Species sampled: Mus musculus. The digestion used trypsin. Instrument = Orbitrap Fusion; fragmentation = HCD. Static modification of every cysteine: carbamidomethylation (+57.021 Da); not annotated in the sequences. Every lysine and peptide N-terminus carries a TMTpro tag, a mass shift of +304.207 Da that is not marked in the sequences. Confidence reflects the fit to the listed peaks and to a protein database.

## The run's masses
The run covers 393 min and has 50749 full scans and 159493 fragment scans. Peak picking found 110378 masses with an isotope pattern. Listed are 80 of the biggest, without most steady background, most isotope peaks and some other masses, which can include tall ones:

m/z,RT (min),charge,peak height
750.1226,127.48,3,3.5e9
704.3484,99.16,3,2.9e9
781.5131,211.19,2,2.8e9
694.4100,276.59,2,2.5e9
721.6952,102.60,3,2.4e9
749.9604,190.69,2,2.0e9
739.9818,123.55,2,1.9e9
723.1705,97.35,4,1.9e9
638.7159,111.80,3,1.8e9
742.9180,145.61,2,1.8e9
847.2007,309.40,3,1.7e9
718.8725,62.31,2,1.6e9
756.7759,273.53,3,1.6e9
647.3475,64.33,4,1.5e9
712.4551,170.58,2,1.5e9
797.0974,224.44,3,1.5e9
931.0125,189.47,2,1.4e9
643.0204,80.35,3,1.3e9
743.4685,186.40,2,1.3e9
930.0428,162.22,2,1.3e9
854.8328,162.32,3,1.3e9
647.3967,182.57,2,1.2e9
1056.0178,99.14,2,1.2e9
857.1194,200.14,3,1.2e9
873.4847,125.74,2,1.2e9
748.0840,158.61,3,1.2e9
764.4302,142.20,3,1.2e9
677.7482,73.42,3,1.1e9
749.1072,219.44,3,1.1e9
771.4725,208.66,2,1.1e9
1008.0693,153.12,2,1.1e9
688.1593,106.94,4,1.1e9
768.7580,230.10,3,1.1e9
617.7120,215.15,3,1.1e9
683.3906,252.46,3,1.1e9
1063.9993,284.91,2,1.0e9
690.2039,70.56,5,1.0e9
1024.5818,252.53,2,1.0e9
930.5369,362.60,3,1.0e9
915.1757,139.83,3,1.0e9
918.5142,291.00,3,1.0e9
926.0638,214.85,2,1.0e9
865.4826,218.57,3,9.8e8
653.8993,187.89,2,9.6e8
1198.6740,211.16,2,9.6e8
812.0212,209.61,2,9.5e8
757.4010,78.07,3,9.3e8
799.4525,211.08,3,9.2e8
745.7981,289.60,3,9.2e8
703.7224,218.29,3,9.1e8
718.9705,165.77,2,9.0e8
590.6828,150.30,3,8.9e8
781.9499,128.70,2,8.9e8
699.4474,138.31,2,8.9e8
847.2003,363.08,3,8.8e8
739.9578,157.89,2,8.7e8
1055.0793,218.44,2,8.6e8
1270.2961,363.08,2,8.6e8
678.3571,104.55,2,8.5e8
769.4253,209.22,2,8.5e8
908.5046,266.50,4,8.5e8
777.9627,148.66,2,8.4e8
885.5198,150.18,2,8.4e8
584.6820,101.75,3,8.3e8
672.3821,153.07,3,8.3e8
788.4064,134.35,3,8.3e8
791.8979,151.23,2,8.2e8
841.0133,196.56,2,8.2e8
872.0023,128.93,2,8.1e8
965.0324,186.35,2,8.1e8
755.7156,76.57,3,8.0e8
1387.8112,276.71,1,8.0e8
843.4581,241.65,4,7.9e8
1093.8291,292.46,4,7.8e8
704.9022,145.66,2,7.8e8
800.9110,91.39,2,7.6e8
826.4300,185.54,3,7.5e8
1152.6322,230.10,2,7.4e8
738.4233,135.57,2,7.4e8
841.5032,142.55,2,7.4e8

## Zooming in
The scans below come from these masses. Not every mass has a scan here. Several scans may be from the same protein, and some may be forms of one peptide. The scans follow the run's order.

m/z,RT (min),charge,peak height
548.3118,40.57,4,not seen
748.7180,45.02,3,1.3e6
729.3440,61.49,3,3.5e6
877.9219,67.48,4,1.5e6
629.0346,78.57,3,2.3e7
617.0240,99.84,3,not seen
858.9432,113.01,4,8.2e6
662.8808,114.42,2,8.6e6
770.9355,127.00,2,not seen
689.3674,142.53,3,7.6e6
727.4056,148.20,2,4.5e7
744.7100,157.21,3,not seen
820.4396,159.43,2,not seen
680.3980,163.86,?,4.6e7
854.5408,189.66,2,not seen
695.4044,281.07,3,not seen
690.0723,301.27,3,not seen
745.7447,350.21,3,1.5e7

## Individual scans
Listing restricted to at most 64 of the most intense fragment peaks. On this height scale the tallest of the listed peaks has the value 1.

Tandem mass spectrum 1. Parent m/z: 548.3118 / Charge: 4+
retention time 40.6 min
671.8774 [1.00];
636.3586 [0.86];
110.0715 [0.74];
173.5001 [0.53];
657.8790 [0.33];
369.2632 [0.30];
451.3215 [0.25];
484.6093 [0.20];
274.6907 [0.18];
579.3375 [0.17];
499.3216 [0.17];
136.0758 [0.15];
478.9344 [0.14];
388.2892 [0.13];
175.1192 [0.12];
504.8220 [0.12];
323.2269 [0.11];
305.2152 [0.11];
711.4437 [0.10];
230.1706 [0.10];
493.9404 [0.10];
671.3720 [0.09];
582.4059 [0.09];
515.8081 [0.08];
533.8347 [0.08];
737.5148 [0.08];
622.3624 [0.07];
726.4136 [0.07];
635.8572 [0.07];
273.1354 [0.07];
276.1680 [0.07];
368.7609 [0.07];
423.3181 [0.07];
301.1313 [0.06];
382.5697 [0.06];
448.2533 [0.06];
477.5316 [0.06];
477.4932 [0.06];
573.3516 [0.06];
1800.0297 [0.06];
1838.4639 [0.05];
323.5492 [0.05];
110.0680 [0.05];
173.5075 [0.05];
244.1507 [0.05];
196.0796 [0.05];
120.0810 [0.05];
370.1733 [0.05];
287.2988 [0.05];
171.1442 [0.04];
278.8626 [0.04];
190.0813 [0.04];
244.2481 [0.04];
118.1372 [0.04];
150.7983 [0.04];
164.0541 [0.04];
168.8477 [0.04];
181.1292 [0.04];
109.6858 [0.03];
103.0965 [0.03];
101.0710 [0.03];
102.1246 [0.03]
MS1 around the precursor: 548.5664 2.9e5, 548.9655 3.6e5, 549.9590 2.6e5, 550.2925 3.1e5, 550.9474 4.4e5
Peak assignments: 451.32 [y(1)] | 274.69 [y(2)^2+] | 711.44 [y(3)] | 737.51 [b(1)] | 369.26 [b(1)^2+] | 499.32 [b(3)^2+] | 579.34 [b(4)^2+] | 636.36 [b(5)^2+] | 671.88 [b(6)^2+] | 493.94 [b(7)^3+] | 273.14 [HY-CO internal] | 301.13 [HY internal] | 110.07 [imm(H)] | 136.08 [imm(Y)] | 305.22 [intact tag]
Match: KPYCNAHYPK
ID confidence: 99%

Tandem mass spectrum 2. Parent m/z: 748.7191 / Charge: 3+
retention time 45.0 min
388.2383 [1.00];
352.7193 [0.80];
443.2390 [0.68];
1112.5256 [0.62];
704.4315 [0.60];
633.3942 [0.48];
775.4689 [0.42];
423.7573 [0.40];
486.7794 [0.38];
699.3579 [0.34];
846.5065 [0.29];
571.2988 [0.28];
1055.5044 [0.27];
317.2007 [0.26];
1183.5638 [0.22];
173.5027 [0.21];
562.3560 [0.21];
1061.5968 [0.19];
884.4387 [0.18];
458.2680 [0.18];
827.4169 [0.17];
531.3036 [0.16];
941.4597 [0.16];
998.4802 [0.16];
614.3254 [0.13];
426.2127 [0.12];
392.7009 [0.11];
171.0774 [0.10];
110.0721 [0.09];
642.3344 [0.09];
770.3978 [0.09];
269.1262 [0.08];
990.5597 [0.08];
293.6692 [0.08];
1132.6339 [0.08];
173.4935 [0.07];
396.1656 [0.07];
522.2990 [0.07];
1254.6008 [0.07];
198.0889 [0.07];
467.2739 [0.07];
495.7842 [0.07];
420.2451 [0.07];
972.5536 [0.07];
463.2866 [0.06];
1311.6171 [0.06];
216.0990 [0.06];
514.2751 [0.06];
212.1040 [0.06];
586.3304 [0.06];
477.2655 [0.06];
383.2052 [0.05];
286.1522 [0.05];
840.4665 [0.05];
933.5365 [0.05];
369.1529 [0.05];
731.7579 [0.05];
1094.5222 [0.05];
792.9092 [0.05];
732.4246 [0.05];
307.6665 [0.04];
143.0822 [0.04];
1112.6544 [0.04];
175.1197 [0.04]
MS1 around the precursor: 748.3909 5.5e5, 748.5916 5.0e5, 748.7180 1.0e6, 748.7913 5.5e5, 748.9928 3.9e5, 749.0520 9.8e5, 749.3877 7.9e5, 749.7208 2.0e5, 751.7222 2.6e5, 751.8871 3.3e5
Peak assignments: 175.12 [y(1)] | 443.24 [y(5)] | 514.28 [y(6)] | 571.30 [y(7)] | 286.15 [y(7)^2+] | 642.33 [y(8)] | 699.36 [y(9)] | 770.40 [y(10)] | 827.42 [y(11)] | 884.44 [y(12)] | 941.46 [y(13)] | 998.48 [y(14)] | 1055.50 [y(15)] | 1112.53 [y(16)] | 1183.56 [y(17)] | 1254.60 [y(18)] | 1311.62 [y(19)] | 463.29 [b(2)] | 562.36 [b(3)] | 633.39 [b(4)] | 704.43 [b(5)] | 775.47 [b(6)] | 846.51 [b(7)] | 933.54 [b(8)] | 990.56 [b(9)] | 1061.60 [b(10)] | 1132.63 [b(11)] | 426.21 [y(5)-NH3] | 972.55 [b(9)-H2O] | 143.08 [AA internal] | 198.09 [ASG-H2O internal] | 212.10 [PGG internal] | 216.10 [ASG internal] | 269.13 [PGGG internal]
Match: GTVAAAASGAAGGGGGGAGAGAPGGGR
ID confidence: 99%

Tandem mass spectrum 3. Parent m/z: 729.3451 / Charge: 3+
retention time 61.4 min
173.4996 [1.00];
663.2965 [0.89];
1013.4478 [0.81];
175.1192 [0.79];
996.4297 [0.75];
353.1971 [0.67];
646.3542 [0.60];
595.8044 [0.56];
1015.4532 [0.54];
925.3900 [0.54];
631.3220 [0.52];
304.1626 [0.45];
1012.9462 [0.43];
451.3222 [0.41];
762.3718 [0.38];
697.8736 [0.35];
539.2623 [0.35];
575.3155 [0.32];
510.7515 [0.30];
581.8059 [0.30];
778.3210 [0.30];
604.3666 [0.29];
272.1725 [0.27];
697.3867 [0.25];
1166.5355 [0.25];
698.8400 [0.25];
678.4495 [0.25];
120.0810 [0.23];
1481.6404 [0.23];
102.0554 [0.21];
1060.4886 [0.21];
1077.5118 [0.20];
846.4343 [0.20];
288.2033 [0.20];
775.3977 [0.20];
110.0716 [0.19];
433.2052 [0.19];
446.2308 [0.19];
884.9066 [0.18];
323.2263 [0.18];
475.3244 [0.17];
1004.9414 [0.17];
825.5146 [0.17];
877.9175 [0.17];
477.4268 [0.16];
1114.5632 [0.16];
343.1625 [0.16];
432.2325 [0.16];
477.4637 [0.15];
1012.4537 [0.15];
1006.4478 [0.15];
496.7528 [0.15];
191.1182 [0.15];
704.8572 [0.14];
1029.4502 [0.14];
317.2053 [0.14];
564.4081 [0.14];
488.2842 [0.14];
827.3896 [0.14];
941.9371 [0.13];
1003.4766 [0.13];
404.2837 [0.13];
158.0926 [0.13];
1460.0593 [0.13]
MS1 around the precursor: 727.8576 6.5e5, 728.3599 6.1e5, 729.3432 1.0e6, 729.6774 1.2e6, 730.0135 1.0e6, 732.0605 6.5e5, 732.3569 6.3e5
Peak assignments: 175.12 [y(1)] | 304.16 [y(2)] | 433.21 [y(3)] | 663.30 [y(5)] | 778.32 [y(6)] | 925.39 [y(7)] | 996.43 [y(8)] | 1166.54 [y(10)] | 1481.64 [y(13)] | 353.20 [b(3)^2+] | 446.23 [b(5)^2+] | 510.75 [b(6)^2+] | 1077.51 [b(7)] | 539.26 [b(7)^2+] | 595.80 [b(8)^2+] | 631.32 [b(9)^2+] | 704.86 [b(10)^2+] | 762.37 [b(11)^2+] | 941.94 [b(14)^2+] | 158.09 [y(1)-NH3] | 1003.48 [b(6)-NH3] | 1060.49 [b(7)-NH3] | 102.06 [imm(E)] | 120.08 [imm(F)]
Match: REDGEEGIAFDTEEER
ID confidence: 99%

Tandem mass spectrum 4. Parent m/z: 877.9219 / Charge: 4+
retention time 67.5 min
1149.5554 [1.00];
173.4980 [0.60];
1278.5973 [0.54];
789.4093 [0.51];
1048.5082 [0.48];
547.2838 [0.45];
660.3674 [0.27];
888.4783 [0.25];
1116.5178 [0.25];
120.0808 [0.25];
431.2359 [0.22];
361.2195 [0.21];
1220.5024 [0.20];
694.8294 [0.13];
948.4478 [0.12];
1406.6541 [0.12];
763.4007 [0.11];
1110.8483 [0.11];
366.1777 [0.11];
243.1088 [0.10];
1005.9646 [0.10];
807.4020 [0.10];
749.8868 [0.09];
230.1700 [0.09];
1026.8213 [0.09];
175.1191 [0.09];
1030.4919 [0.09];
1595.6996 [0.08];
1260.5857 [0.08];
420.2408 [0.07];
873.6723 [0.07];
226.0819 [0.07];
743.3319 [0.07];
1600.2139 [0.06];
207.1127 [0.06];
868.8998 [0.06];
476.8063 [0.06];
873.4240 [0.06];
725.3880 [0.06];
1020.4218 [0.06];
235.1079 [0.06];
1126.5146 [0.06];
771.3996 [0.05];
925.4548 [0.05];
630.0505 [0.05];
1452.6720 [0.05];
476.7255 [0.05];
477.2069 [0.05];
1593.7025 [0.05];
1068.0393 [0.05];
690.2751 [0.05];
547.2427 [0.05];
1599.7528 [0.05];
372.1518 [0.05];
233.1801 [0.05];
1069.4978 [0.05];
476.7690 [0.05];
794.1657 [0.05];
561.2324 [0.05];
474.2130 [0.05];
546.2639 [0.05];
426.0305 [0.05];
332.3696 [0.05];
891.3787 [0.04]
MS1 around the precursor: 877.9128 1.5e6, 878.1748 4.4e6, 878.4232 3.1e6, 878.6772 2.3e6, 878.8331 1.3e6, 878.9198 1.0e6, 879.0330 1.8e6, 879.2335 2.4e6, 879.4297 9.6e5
Peak assignments: 175.12 [y(1)] | 431.24 [y(4)] | 546.26 [y(5)] | 891.38 [y(8)] | 1020.42 [y(9)] | 1220.50 [y(11)] | 948.45 [y(14)^2+] | 1005.96 [y(15)^2+] | 1030.49 [y(21)^3+] | 420.24 [b(1)] | 749.89 [b(7)^2+] | 807.40 [b(8)^2+] | 725.39 [b(10)^3+] | 1026.82 [b(18)^3+] | 1069.50 [b(19)^3+] | 873.67 [parent-NH3^4+]
Match: DWEESKDDQKDAEEESEDQAGR
ID confidence: 99%

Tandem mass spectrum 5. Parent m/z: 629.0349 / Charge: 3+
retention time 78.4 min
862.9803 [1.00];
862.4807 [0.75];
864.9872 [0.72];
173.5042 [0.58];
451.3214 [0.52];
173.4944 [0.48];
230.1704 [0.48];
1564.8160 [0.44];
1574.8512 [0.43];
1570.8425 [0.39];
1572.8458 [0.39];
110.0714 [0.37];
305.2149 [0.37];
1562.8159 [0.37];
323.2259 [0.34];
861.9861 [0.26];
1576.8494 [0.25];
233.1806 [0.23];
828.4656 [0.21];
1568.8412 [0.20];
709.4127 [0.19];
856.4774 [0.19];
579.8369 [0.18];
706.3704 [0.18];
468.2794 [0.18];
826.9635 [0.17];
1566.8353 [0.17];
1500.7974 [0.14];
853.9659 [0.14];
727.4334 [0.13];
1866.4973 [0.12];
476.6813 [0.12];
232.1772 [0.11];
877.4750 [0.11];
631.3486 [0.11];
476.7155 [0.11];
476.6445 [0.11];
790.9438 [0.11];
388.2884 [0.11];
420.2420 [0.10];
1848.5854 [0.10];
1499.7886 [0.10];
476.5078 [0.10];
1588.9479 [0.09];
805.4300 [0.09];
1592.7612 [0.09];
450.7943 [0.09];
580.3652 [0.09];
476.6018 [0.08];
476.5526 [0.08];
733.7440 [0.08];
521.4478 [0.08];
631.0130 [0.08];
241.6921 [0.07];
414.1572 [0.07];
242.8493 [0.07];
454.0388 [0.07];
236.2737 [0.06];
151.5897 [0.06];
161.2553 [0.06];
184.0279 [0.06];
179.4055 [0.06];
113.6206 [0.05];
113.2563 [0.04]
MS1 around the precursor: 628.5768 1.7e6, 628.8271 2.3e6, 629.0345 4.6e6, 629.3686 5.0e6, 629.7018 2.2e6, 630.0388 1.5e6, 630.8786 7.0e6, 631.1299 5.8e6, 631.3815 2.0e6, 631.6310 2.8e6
Peak assignments: 451.32 [y(1)] | 580.37 [y(2)] | 727.43 [y(3)] | 856.48 [y(4)] | 709.41 [y(6)^2+] | 468.28 [b(1)] | 450.79 [b(2)^2+] | 579.84 [b(4)^2+] | 305.21 [intact tag]
Match: YKEEFEK
ID confidence: 90%

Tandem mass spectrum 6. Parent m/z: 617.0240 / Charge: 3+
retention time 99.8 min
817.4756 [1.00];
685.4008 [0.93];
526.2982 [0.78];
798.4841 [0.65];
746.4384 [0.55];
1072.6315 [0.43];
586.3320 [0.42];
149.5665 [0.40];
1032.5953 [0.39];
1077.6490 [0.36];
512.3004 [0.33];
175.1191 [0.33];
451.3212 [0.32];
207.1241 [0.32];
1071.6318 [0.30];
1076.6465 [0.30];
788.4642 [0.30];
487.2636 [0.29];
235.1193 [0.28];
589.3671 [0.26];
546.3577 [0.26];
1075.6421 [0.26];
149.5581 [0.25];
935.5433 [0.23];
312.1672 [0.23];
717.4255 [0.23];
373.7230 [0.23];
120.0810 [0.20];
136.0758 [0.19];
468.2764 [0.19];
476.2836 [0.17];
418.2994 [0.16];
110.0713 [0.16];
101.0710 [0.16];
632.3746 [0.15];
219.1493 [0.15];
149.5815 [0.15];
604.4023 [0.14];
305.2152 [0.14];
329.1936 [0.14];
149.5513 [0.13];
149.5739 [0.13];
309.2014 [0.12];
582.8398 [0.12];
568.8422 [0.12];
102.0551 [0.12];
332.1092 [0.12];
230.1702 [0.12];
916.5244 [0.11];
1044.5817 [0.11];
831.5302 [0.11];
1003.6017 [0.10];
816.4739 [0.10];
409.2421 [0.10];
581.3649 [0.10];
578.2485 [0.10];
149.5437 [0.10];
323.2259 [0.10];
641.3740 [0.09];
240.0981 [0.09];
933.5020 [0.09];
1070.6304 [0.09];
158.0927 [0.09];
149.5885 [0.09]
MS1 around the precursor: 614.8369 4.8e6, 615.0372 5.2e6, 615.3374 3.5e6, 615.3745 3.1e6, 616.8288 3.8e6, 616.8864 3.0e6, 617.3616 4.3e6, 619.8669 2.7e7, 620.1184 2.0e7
Peak assignments: 175.12 [y(1)] | 329.19 [y(3)] | 487.26 [y(5)] | 586.33 [y(6)] | 685.40 [y(7)] | 798.48 [y(8)] | 935.54 [y(9)] | 468.28 [y(9)^2+] | 1032.60 [y(10)] | 418.30 [b(1)] | 546.36 [b(2)] | 746.44 [b(4)] | 817.48 [b(5)] | 526.30 [b(7)^2+] | 582.84 [b(8)^2+] | 632.37 [b(9)^2+] | 158.09 [y(1)-NH3] | 312.17 [y(3)-NH3] | 207.12 [PH-CO internal] | 235.12 [PH internal] | 101.07 [imm(Q)] | 102.06 [imm(E)] | 110.07 [imm(H)] | 305.22 [intact tag]
Match: LQAEAPHIVVGTPGR
ID confidence: 99%

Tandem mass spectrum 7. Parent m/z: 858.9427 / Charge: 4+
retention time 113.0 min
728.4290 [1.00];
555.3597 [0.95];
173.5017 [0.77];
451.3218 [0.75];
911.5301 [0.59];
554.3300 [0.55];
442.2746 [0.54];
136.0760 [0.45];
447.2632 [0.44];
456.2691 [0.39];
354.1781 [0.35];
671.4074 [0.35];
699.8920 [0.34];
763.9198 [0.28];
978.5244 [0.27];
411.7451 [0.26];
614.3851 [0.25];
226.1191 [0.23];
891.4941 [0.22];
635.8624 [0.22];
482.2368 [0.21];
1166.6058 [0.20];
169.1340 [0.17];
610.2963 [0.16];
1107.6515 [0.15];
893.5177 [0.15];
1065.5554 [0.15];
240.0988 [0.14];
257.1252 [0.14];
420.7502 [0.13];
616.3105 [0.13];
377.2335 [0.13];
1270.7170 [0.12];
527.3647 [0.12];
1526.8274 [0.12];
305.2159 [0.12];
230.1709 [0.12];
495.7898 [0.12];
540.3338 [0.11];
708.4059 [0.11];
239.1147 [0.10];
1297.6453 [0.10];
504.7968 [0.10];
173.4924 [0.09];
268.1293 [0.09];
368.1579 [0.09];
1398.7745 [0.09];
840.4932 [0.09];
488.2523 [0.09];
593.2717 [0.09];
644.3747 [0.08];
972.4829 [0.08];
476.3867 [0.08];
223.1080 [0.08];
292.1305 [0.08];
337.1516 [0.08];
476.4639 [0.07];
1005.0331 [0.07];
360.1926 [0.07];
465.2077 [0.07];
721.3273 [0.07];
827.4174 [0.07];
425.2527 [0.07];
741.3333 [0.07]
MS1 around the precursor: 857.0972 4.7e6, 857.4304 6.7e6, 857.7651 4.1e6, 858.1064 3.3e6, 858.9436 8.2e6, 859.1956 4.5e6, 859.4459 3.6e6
Peak assignments: 451.32 [y(1)] | 614.39 [y(2)] | 671.41 [y(3)] | 728.43 [y(4)] | 891.49 [y(5)] | 978.52 [y(6)] | 1065.56 [y(7)] | 1166.61 [y(8)] | 1297.65 [y(9)] | 442.27 [b(1)] | 555.36 [b(2)] | 377.23 [b(4)^2+] | 840.49 [b(5)] | 420.75 [b(5)^2+] | 911.53 [b(6)] | 456.27 [b(6)^2+] | 504.80 [b(7)^2+] | 1107.65 [b(8)] | 554.33 [b(8)^2+] | 1270.72 [b(9)] | 635.86 [b(9)^2+] | 1398.77 [b(10)] | 699.89 [b(10)^2+] | 1526.83 [b(11)] | 763.92 [b(11)^2+] | 411.75 [b(5)-H2O^2+] | 893.52 [b(6)-H2O] | 447.26 [b(6)-H2O^2+] | 495.79 [b(7)-H2O^2+] | 527.36 [a(2)] | 226.12 [QP internal] | 257.13 [QQ internal] | 292.13 [YQ internal] | 354.18 [QQP internal] | 360.19 [PVY internal] | 482.24 [QQPQ internal] | 488.25 [PVYQ internal] | 610.30 [PQQQQ internal] | 616.31 [PVYQQ internal] | 741.33 [PQQQQM internal] | 136.08 [imm(Y)] | 305.22 [intact tag]
Match: HIPTSAPVYQQPQQQQMTSSYGGYK
ID confidence: 99%

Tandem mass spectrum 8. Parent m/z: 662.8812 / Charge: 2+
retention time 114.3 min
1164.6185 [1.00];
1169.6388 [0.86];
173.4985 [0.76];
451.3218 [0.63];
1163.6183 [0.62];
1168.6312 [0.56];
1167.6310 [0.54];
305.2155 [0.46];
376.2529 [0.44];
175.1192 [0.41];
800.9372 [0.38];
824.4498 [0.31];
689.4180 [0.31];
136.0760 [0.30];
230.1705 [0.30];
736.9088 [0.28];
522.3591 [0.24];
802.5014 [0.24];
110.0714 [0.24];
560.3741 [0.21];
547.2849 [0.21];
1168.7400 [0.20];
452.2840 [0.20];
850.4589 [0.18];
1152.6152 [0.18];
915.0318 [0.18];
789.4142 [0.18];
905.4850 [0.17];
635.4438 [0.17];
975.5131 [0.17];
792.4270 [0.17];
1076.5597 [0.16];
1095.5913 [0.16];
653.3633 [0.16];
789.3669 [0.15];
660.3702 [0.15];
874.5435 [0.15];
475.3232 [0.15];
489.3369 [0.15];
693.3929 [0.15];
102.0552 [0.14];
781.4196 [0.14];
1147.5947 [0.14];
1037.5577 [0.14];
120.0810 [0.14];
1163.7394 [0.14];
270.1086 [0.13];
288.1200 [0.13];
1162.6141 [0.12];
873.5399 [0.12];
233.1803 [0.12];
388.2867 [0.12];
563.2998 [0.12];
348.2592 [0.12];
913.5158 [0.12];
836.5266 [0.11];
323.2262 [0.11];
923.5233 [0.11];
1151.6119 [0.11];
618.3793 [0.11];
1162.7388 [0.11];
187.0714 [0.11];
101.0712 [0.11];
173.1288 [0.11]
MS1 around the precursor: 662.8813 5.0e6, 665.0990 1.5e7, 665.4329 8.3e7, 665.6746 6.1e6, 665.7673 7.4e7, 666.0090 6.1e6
Peak assignments: 175.12 [y(1)] | 475.32 [b(2)] | 824.45 [b(5)] | 923.52 [b(6)] | 1037.56 [b(7)] | 102.06 [imm(E)] | 136.08 [imm(Y)] | 305.22 [intact tag]
Match: GIGEYVNIR
ID confidence: 90%
Likely interfering peptide: FSNQETSVEIGESVR (3+), giving 547.28 [y(5)] | 653.36 [b(3)] | 660.37 [y(6)] | 781.42 [b(4)] | 789.41 [y(7)] | 975.51 [y(9)] | 1076.56 [y(10)]

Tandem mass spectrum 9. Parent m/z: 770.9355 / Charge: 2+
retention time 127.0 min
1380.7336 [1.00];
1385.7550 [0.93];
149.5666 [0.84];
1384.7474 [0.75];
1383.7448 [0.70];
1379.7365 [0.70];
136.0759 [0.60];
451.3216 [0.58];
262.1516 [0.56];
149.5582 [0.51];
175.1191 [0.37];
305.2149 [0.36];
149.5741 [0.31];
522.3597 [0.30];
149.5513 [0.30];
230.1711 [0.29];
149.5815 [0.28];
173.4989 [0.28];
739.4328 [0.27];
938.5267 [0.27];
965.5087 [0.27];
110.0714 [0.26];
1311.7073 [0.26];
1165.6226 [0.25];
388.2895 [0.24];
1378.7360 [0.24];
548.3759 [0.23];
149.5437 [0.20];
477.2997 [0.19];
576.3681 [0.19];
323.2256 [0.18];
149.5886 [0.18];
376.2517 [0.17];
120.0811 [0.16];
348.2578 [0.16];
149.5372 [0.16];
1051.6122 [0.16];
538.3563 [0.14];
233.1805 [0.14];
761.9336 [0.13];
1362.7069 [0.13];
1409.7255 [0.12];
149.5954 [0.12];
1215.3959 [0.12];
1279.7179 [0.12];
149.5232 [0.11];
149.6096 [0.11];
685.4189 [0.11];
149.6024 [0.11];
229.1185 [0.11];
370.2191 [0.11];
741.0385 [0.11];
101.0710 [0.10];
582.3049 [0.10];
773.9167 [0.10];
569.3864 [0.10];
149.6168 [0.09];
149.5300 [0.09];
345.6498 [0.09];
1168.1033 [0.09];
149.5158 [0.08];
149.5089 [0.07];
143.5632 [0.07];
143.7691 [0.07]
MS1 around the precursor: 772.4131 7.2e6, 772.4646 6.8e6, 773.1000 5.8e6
Peak assignments: 175.12 [y(1)] | 262.15 [y(2)] | 965.51 [y(8)] | 1165.62 [y(10)] | 376.25 [b(1)] | 477.30 [b(2)] | 576.37 [b(3)] | 739.43 [b(4)] | 938.53 [b(6)] | 1051.61 [b(7)] | 1279.72 [b(9)] | 348.26 [a(1)] | 548.38 [a(3)] | 761.93 [parent-H2O^2+] | 101.07 [imm(Q)] | 136.08 [imm(Y)] | 305.21 [intact tag]
Match: ATVYAQLVESR
ID confidence: 99%

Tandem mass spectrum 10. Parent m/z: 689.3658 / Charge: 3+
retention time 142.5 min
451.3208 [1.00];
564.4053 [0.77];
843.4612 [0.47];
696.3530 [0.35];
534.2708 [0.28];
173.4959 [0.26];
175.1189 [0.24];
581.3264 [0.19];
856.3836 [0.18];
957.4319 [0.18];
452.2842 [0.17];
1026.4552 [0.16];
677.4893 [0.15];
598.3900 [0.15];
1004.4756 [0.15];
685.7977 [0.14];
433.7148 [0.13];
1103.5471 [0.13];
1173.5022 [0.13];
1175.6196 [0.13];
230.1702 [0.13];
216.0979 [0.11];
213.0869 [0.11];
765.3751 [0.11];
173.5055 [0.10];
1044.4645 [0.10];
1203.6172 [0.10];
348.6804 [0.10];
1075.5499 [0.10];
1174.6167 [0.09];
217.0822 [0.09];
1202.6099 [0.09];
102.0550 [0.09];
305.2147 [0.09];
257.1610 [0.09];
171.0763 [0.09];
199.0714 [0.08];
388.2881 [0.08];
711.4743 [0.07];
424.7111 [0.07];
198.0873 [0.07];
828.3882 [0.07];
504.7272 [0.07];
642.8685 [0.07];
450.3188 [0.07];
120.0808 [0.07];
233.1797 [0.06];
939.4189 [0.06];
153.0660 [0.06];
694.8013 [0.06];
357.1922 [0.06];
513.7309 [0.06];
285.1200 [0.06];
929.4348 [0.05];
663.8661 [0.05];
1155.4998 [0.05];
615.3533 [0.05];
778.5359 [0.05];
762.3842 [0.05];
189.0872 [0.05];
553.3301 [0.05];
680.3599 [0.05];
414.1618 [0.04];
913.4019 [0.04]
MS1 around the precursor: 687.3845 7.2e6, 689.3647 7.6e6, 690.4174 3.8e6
Peak assignments: 451.32 [y(1)] | 564.41 [y(2)] | 677.49 [y(3)] | 778.54 [y(4)] | 452.28 [b(1)] | 581.33 [b(2)] | 696.35 [b(3)] | 856.38 [b(4)] | 957.43 [b(5)] | 1044.46 [b(6)] | 1173.50 [b(7)] | 939.42 [b(5)-H2O] | 1026.46 [b(6)-H2O] | 1155.50 [b(7)-H2O] | 553.33 [a(2)] | 828.39 [a(4)] | 929.43 [a(5)] | 171.08 [TS-H2O internal] | 189.09 [TS internal] | 198.09 [NT-H2O internal] | 199.07 [SE-H2O internal] | 216.10 [NT internal] | 217.08 [SE internal] | 102.06 [imm(E)] | 120.08 [imm(F)] | 305.21 [intact tag]
Match: FEDCTSENTLIK picked at isotope +1
ID confidence: 99%

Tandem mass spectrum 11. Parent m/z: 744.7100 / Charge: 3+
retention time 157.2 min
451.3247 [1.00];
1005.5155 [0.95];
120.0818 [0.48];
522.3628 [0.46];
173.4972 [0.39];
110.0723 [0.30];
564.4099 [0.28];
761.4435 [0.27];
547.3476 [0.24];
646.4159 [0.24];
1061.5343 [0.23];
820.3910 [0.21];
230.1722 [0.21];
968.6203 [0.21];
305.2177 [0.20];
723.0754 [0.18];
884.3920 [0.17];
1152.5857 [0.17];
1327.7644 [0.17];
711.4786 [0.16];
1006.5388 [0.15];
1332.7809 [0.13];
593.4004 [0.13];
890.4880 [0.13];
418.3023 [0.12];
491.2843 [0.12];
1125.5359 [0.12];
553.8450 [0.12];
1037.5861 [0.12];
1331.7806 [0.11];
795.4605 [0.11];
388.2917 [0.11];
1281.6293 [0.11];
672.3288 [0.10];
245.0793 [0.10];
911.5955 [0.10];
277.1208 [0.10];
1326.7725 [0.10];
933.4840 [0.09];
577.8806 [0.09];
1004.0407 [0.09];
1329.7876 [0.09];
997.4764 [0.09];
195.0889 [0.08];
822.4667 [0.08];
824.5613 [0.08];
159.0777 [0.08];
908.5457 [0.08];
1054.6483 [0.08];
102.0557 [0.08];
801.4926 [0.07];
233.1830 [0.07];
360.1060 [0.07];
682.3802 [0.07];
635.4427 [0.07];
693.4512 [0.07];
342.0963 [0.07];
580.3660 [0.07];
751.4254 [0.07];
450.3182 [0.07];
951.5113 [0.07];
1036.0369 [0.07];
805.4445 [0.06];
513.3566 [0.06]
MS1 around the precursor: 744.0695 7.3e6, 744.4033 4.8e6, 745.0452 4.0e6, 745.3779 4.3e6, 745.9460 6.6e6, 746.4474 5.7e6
Peak assignments: 451.32 [y(1)] | 522.36 [y(2)] | 593.40 [y(3)] | 822.47 [y(5)] | 951.51 [y(6)] | 418.30 [b(1)] | 547.35 [b(2)] | 646.42 [b(3)] | 761.44 [b(4)] | 890.49 [b(5)] | 1005.52 [b(6)] | 1152.59 [b(7)] | 1281.63 [b(8)] | 805.44 [y(5)-NH3] | 245.08 [DE internal] | 277.12 [FE internal] | 342.10 [DED-H2O internal] | 360.11 [DED internal] | 102.06 [imm(E)] | 120.08 [imm(F)] | 305.22 [intact tag]
Match: LEVDEDFEEDNAAK
ID confidence: 99%
Likely interfering peptide: GEMM[Oxidation]DLQHGSLFLK (3+), giving 491.28 [b(2)] | 564.41 [y(2)] | 711.48 [y(3)] | 824.56 [y(4)] | 884.39 [b(5)] | 911.60 [y(5)] | 968.62 [y(6)] | 997.48 [b(6)] | 1125.54 [b(7)]

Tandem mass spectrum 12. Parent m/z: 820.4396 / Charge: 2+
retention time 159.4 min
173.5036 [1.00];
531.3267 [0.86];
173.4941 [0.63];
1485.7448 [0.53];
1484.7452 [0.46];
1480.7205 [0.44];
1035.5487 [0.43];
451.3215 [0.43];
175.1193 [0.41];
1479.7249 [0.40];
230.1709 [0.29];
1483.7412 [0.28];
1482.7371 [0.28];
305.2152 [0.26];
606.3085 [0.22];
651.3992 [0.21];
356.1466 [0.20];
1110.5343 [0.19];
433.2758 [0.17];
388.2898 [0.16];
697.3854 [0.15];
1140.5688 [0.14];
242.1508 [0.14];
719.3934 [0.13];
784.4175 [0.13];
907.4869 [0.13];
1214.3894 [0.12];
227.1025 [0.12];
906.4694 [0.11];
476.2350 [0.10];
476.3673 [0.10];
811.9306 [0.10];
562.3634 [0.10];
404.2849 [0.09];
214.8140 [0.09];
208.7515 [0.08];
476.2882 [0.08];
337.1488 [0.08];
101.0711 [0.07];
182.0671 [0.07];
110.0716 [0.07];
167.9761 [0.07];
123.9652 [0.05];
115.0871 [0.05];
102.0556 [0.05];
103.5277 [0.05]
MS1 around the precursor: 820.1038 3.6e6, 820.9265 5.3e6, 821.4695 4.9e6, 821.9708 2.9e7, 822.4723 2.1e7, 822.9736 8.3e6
Peak assignments: no ion series assigned
Match: no peptide assigned

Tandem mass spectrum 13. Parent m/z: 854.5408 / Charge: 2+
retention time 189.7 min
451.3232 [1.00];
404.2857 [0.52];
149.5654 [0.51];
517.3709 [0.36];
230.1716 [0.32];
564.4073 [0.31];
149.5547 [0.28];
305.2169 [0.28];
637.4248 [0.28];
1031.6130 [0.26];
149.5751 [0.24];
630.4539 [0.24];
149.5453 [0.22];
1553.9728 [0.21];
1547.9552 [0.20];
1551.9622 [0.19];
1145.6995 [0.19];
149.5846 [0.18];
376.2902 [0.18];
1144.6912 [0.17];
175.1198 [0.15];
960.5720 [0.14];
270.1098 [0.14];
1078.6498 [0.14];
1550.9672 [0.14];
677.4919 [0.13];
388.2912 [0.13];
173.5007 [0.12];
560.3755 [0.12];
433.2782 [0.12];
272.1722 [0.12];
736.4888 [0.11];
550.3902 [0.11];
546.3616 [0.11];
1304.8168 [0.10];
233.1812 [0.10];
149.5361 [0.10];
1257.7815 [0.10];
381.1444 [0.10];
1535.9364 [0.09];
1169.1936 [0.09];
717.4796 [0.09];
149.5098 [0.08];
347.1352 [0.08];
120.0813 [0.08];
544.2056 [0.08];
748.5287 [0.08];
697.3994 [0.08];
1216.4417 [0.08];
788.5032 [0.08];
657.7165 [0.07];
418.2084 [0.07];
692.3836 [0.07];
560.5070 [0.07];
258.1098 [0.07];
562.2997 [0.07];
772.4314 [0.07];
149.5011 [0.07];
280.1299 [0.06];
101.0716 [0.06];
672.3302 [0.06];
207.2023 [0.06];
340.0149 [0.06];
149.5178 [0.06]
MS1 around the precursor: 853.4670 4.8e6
Peak assignments: 451.32 [y(1)] | 564.41 [y(2)] | 1304.82 [y(8)] | 404.29 [b(1)] | 560.38 [b(2)] | 788.50 [b(4)] | 1144.69 [b(7)] | 1257.78 [b(8)] | 376.29 [a(1)] | 305.22 [intact tag] | 1145.70 [b(7) 13C]
Match: VREVRAQ[Deamidated]LK
ID confidence: 60%
Close rivals: VR[Deamidated]EVRAQLK (10%)
The doubt is over which residue is modified.

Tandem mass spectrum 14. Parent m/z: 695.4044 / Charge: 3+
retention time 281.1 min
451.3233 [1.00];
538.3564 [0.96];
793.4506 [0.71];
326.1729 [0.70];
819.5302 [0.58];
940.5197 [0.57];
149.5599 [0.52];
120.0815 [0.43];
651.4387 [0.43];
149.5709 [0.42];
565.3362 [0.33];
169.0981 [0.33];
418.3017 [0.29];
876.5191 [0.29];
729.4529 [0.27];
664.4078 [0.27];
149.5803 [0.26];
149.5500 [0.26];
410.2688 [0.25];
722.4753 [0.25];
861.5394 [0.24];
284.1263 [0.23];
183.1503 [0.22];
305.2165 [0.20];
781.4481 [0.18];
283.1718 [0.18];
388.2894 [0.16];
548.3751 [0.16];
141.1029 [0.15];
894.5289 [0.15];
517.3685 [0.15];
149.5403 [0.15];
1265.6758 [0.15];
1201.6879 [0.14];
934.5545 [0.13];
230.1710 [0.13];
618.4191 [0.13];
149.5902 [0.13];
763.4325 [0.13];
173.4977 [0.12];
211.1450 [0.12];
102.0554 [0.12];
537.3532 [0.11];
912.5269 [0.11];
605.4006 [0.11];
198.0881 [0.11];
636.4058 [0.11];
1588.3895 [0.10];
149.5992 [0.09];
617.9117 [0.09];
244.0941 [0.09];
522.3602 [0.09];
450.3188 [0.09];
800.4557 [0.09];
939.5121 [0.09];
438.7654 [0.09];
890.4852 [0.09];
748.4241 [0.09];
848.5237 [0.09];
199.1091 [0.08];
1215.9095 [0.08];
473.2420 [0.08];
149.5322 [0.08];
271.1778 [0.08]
Peak assignments: 451.32 [y(1)] | 538.36 [y(2)] | 651.44 [y(3)] | 722.48 [y(4)] | 819.53 [y(5)] | 410.27 [y(5)^2+] | 934.55 [y(6)] | 418.30 [b(1)] | 565.34 [b(2)] | 664.41 [b(3)] | 793.45 [b(4)] | 940.52 [b(5)] | 1265.68 [b(8)] | 729.45 [b(4)-CH4SO] | 876.52 [b(5)-CH4SO] | 1201.69 [b(8)-CH4SO] | 636.41 [a(3)] | 912.53 [a(5)] | 141.10 [PA-CO internal] | 169.10 [PA internal] | 183.15 [PL-CO internal] | 211.15 [PL internal] | 284.13 [DPA internal] | 326.17 [PLD internal] | 473.24 [VEFP internal] | 102.06 [imm(E)] | 120.08 [imm(F)] | 305.22 [intact tag]
Match: LM[Oxidation]VEFPLDPALSK
ID confidence: 99%

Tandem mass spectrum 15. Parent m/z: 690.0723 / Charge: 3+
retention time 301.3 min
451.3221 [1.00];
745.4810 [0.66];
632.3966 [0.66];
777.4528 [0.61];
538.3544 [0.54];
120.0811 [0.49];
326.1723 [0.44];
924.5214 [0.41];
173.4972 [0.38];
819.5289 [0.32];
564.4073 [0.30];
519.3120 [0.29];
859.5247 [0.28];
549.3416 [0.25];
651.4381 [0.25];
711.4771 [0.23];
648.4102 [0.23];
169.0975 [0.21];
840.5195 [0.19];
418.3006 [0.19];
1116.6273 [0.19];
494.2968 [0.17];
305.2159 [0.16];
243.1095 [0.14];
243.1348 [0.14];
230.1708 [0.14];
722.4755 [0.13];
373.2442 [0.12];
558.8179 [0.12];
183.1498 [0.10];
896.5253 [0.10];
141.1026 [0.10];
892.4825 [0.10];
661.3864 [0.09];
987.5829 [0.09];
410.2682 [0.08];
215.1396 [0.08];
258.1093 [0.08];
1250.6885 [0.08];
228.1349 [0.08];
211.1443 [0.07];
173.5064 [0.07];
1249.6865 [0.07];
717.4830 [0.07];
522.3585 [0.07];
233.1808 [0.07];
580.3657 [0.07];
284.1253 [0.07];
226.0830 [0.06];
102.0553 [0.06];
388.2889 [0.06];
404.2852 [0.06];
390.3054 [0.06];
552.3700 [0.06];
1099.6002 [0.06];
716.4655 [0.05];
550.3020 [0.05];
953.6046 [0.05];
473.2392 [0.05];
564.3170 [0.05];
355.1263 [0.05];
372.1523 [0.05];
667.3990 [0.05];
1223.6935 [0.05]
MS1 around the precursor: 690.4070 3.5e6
Compared with scan 14, this peptide measures about 16.00 Da lighter. The peaks in common include that scan's b(1), y(1), y(2), y(3), y(4), y(5) and y(5)^2+. Shifted by that mass: scan 14's b(2) to 549.34, b(3) to 648.41, b(4) to 777.45, b(5) to 924.52, b(8) to 1249.69.
Peak assignments: 451.32 [y(1)] | 538.35 [y(2)] | 651.44 [y(3)] | 722.48 [y(4)] | 819.53 [y(5)] | 410.27 [y(5)^2+] | 418.30 [b(1)] | 549.34 [b(2)] | 648.41 [b(3)] | 777.45 [b(4)] | 924.52 [b(5)] | 1249.69 [b(8)] | 390.31 [a(1)] | 896.53 [a(5)] | 141.10 [PA-CO internal] | 169.10 [PA internal] | 183.15 [PL-CO internal] | 211.14 [PL internal] | 284.13 [DPA internal] | 326.17 [PLD internal] | 473.24 [VEFP internal] | 102.06 [imm(E)] | 120.08 [imm(F)] | 305.22 [intact tag] | 1250.69 [b(8) 13C]
Match: LMVEFPLDPALSK
ID confidence: 99%
Likely interfering peptide: VDLLNQEIEFLK (3+), giving 519.31 [b(2)] | 564.41 [y(2)] | 632.40 [b(3)] | 711.48 [y(3)] | 745.48 [b(4)] | 840.52 [y(4)] | 859.52 [b(5)] | 953.60 [y(5)] | 987.58 [b(6)] | 1116.63 [b(7)]

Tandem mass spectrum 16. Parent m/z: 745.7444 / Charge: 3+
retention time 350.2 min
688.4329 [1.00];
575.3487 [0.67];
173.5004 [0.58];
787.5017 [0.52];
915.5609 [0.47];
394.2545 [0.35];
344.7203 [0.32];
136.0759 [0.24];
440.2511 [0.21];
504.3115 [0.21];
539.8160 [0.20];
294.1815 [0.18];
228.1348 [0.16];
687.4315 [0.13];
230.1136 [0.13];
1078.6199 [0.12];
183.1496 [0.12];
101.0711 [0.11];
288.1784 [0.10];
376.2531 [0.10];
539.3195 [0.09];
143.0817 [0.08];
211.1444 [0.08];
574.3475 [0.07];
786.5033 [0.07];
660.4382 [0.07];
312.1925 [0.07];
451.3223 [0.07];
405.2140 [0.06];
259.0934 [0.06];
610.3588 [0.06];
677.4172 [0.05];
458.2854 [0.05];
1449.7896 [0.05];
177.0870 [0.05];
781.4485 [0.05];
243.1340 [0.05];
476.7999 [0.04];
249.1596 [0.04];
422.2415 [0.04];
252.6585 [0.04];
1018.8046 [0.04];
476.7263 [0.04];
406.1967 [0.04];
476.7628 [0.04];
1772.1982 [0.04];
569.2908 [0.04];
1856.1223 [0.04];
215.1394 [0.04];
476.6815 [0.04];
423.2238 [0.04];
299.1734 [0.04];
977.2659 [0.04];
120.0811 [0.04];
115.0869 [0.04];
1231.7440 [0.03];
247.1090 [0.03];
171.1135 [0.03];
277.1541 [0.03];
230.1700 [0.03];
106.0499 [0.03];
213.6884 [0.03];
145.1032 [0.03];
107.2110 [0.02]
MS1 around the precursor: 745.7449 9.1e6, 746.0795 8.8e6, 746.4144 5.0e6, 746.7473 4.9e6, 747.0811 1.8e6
Peak assignments: 106.05 [y(1)] | 177.09 [y(2)] | 376.25 [b(1)] | 504.31 [b(2)] | 575.35 [b(3)] | 688.43 [b(4)] | 787.50 [b(5)] | 915.56 [b(6)] | 1078.62 [b(7)] | 1449.79 [b(10)] | 230.11 [y(3)-H2O] | 660.44 [a(4)] | 115.09 [AA-CO internal] | 143.08 [AA internal] | 171.11 [VA internal] | 183.15 [PL-CO internal] | 211.14 [PL internal] | 215.14 [LT internal] | 228.13 [VQ internal] | 243.13 [LE internal] | 249.16 [YL-CO internal] | 259.09 [EE internal] | 277.15 [YL internal] | 294.18 [PLT-H2O internal] | 299.17 [QVA internal] | 312.19 [PLT internal] | 405.21 [QYL internal] | 406.20 [YLE internal] | 440.25 [PLTQ internal] | 539.32 [PLTQV internal] | 610.36 [PLTQVA internal] | 101.07 [imm(Q)] | 136.08 [imm(Y)]
Match: AQALVQYLEEPLTQVAAS
ID confidence: 99%

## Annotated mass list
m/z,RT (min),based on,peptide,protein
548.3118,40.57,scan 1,KPYCNAHYPK,Lasp1 (or a close relative)
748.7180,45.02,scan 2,GTVAAAASGAAGGGGGGAGAGAPGGGR,Ints3
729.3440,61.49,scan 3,REDGEEGIAFDTEEER,Dhx38
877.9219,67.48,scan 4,DWEESKDDQKDAEEESEDQAGR,Dhx38
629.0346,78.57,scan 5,YKEEFEK,Lasp1
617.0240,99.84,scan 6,LQAEAPHIVVGTPGR,Eif4a2
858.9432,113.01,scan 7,HIPTSAPVYQQPQQQQMTSSYGGYK,Lasp1
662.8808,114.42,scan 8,GIGEYVNIR,Dhx38
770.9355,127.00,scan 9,ATVYAQLVESR,Prmt7
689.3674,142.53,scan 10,FEDCTSENTLIK picked at isotope +1,Dhx38
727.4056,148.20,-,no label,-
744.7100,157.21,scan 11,LEVDEDFEEDNAAK,Dhx38
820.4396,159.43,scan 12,no label,-
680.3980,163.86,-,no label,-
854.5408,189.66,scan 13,VREVRAQ[Deamidated]LK (uncertain),"Dhx38, if the peptide is right"
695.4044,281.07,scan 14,LM[Oxidation]VEFPLDPALSK,Dhx38
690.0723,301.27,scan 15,LMVEFPLDPALSK,Dhx38
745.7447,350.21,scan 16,AQALVQYLEEPLTQVAAS,Lamtor2

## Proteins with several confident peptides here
- Scans 1, 5 and 7: 3 peptides of LIM and SH3 domain protein 1 (Lasp1, Q61792). These scans cover residues 50-59, 86-92 and 165-189 of its 263 residues. 1 of the peptides could also come from a close relative.
- Scans 3, 4, 8, 10, 11, 14 and 15: 6 peptides of Pre-mRNA-splicing factor ATP-dependent RNA helicase PRP16 (Dhx38, Q80X98). These scans cover residues 81-102, 298-313, 392-405, 616-627, 946-958 and 1087-1095 of its 1228 residues. Scan 13 may belong here too.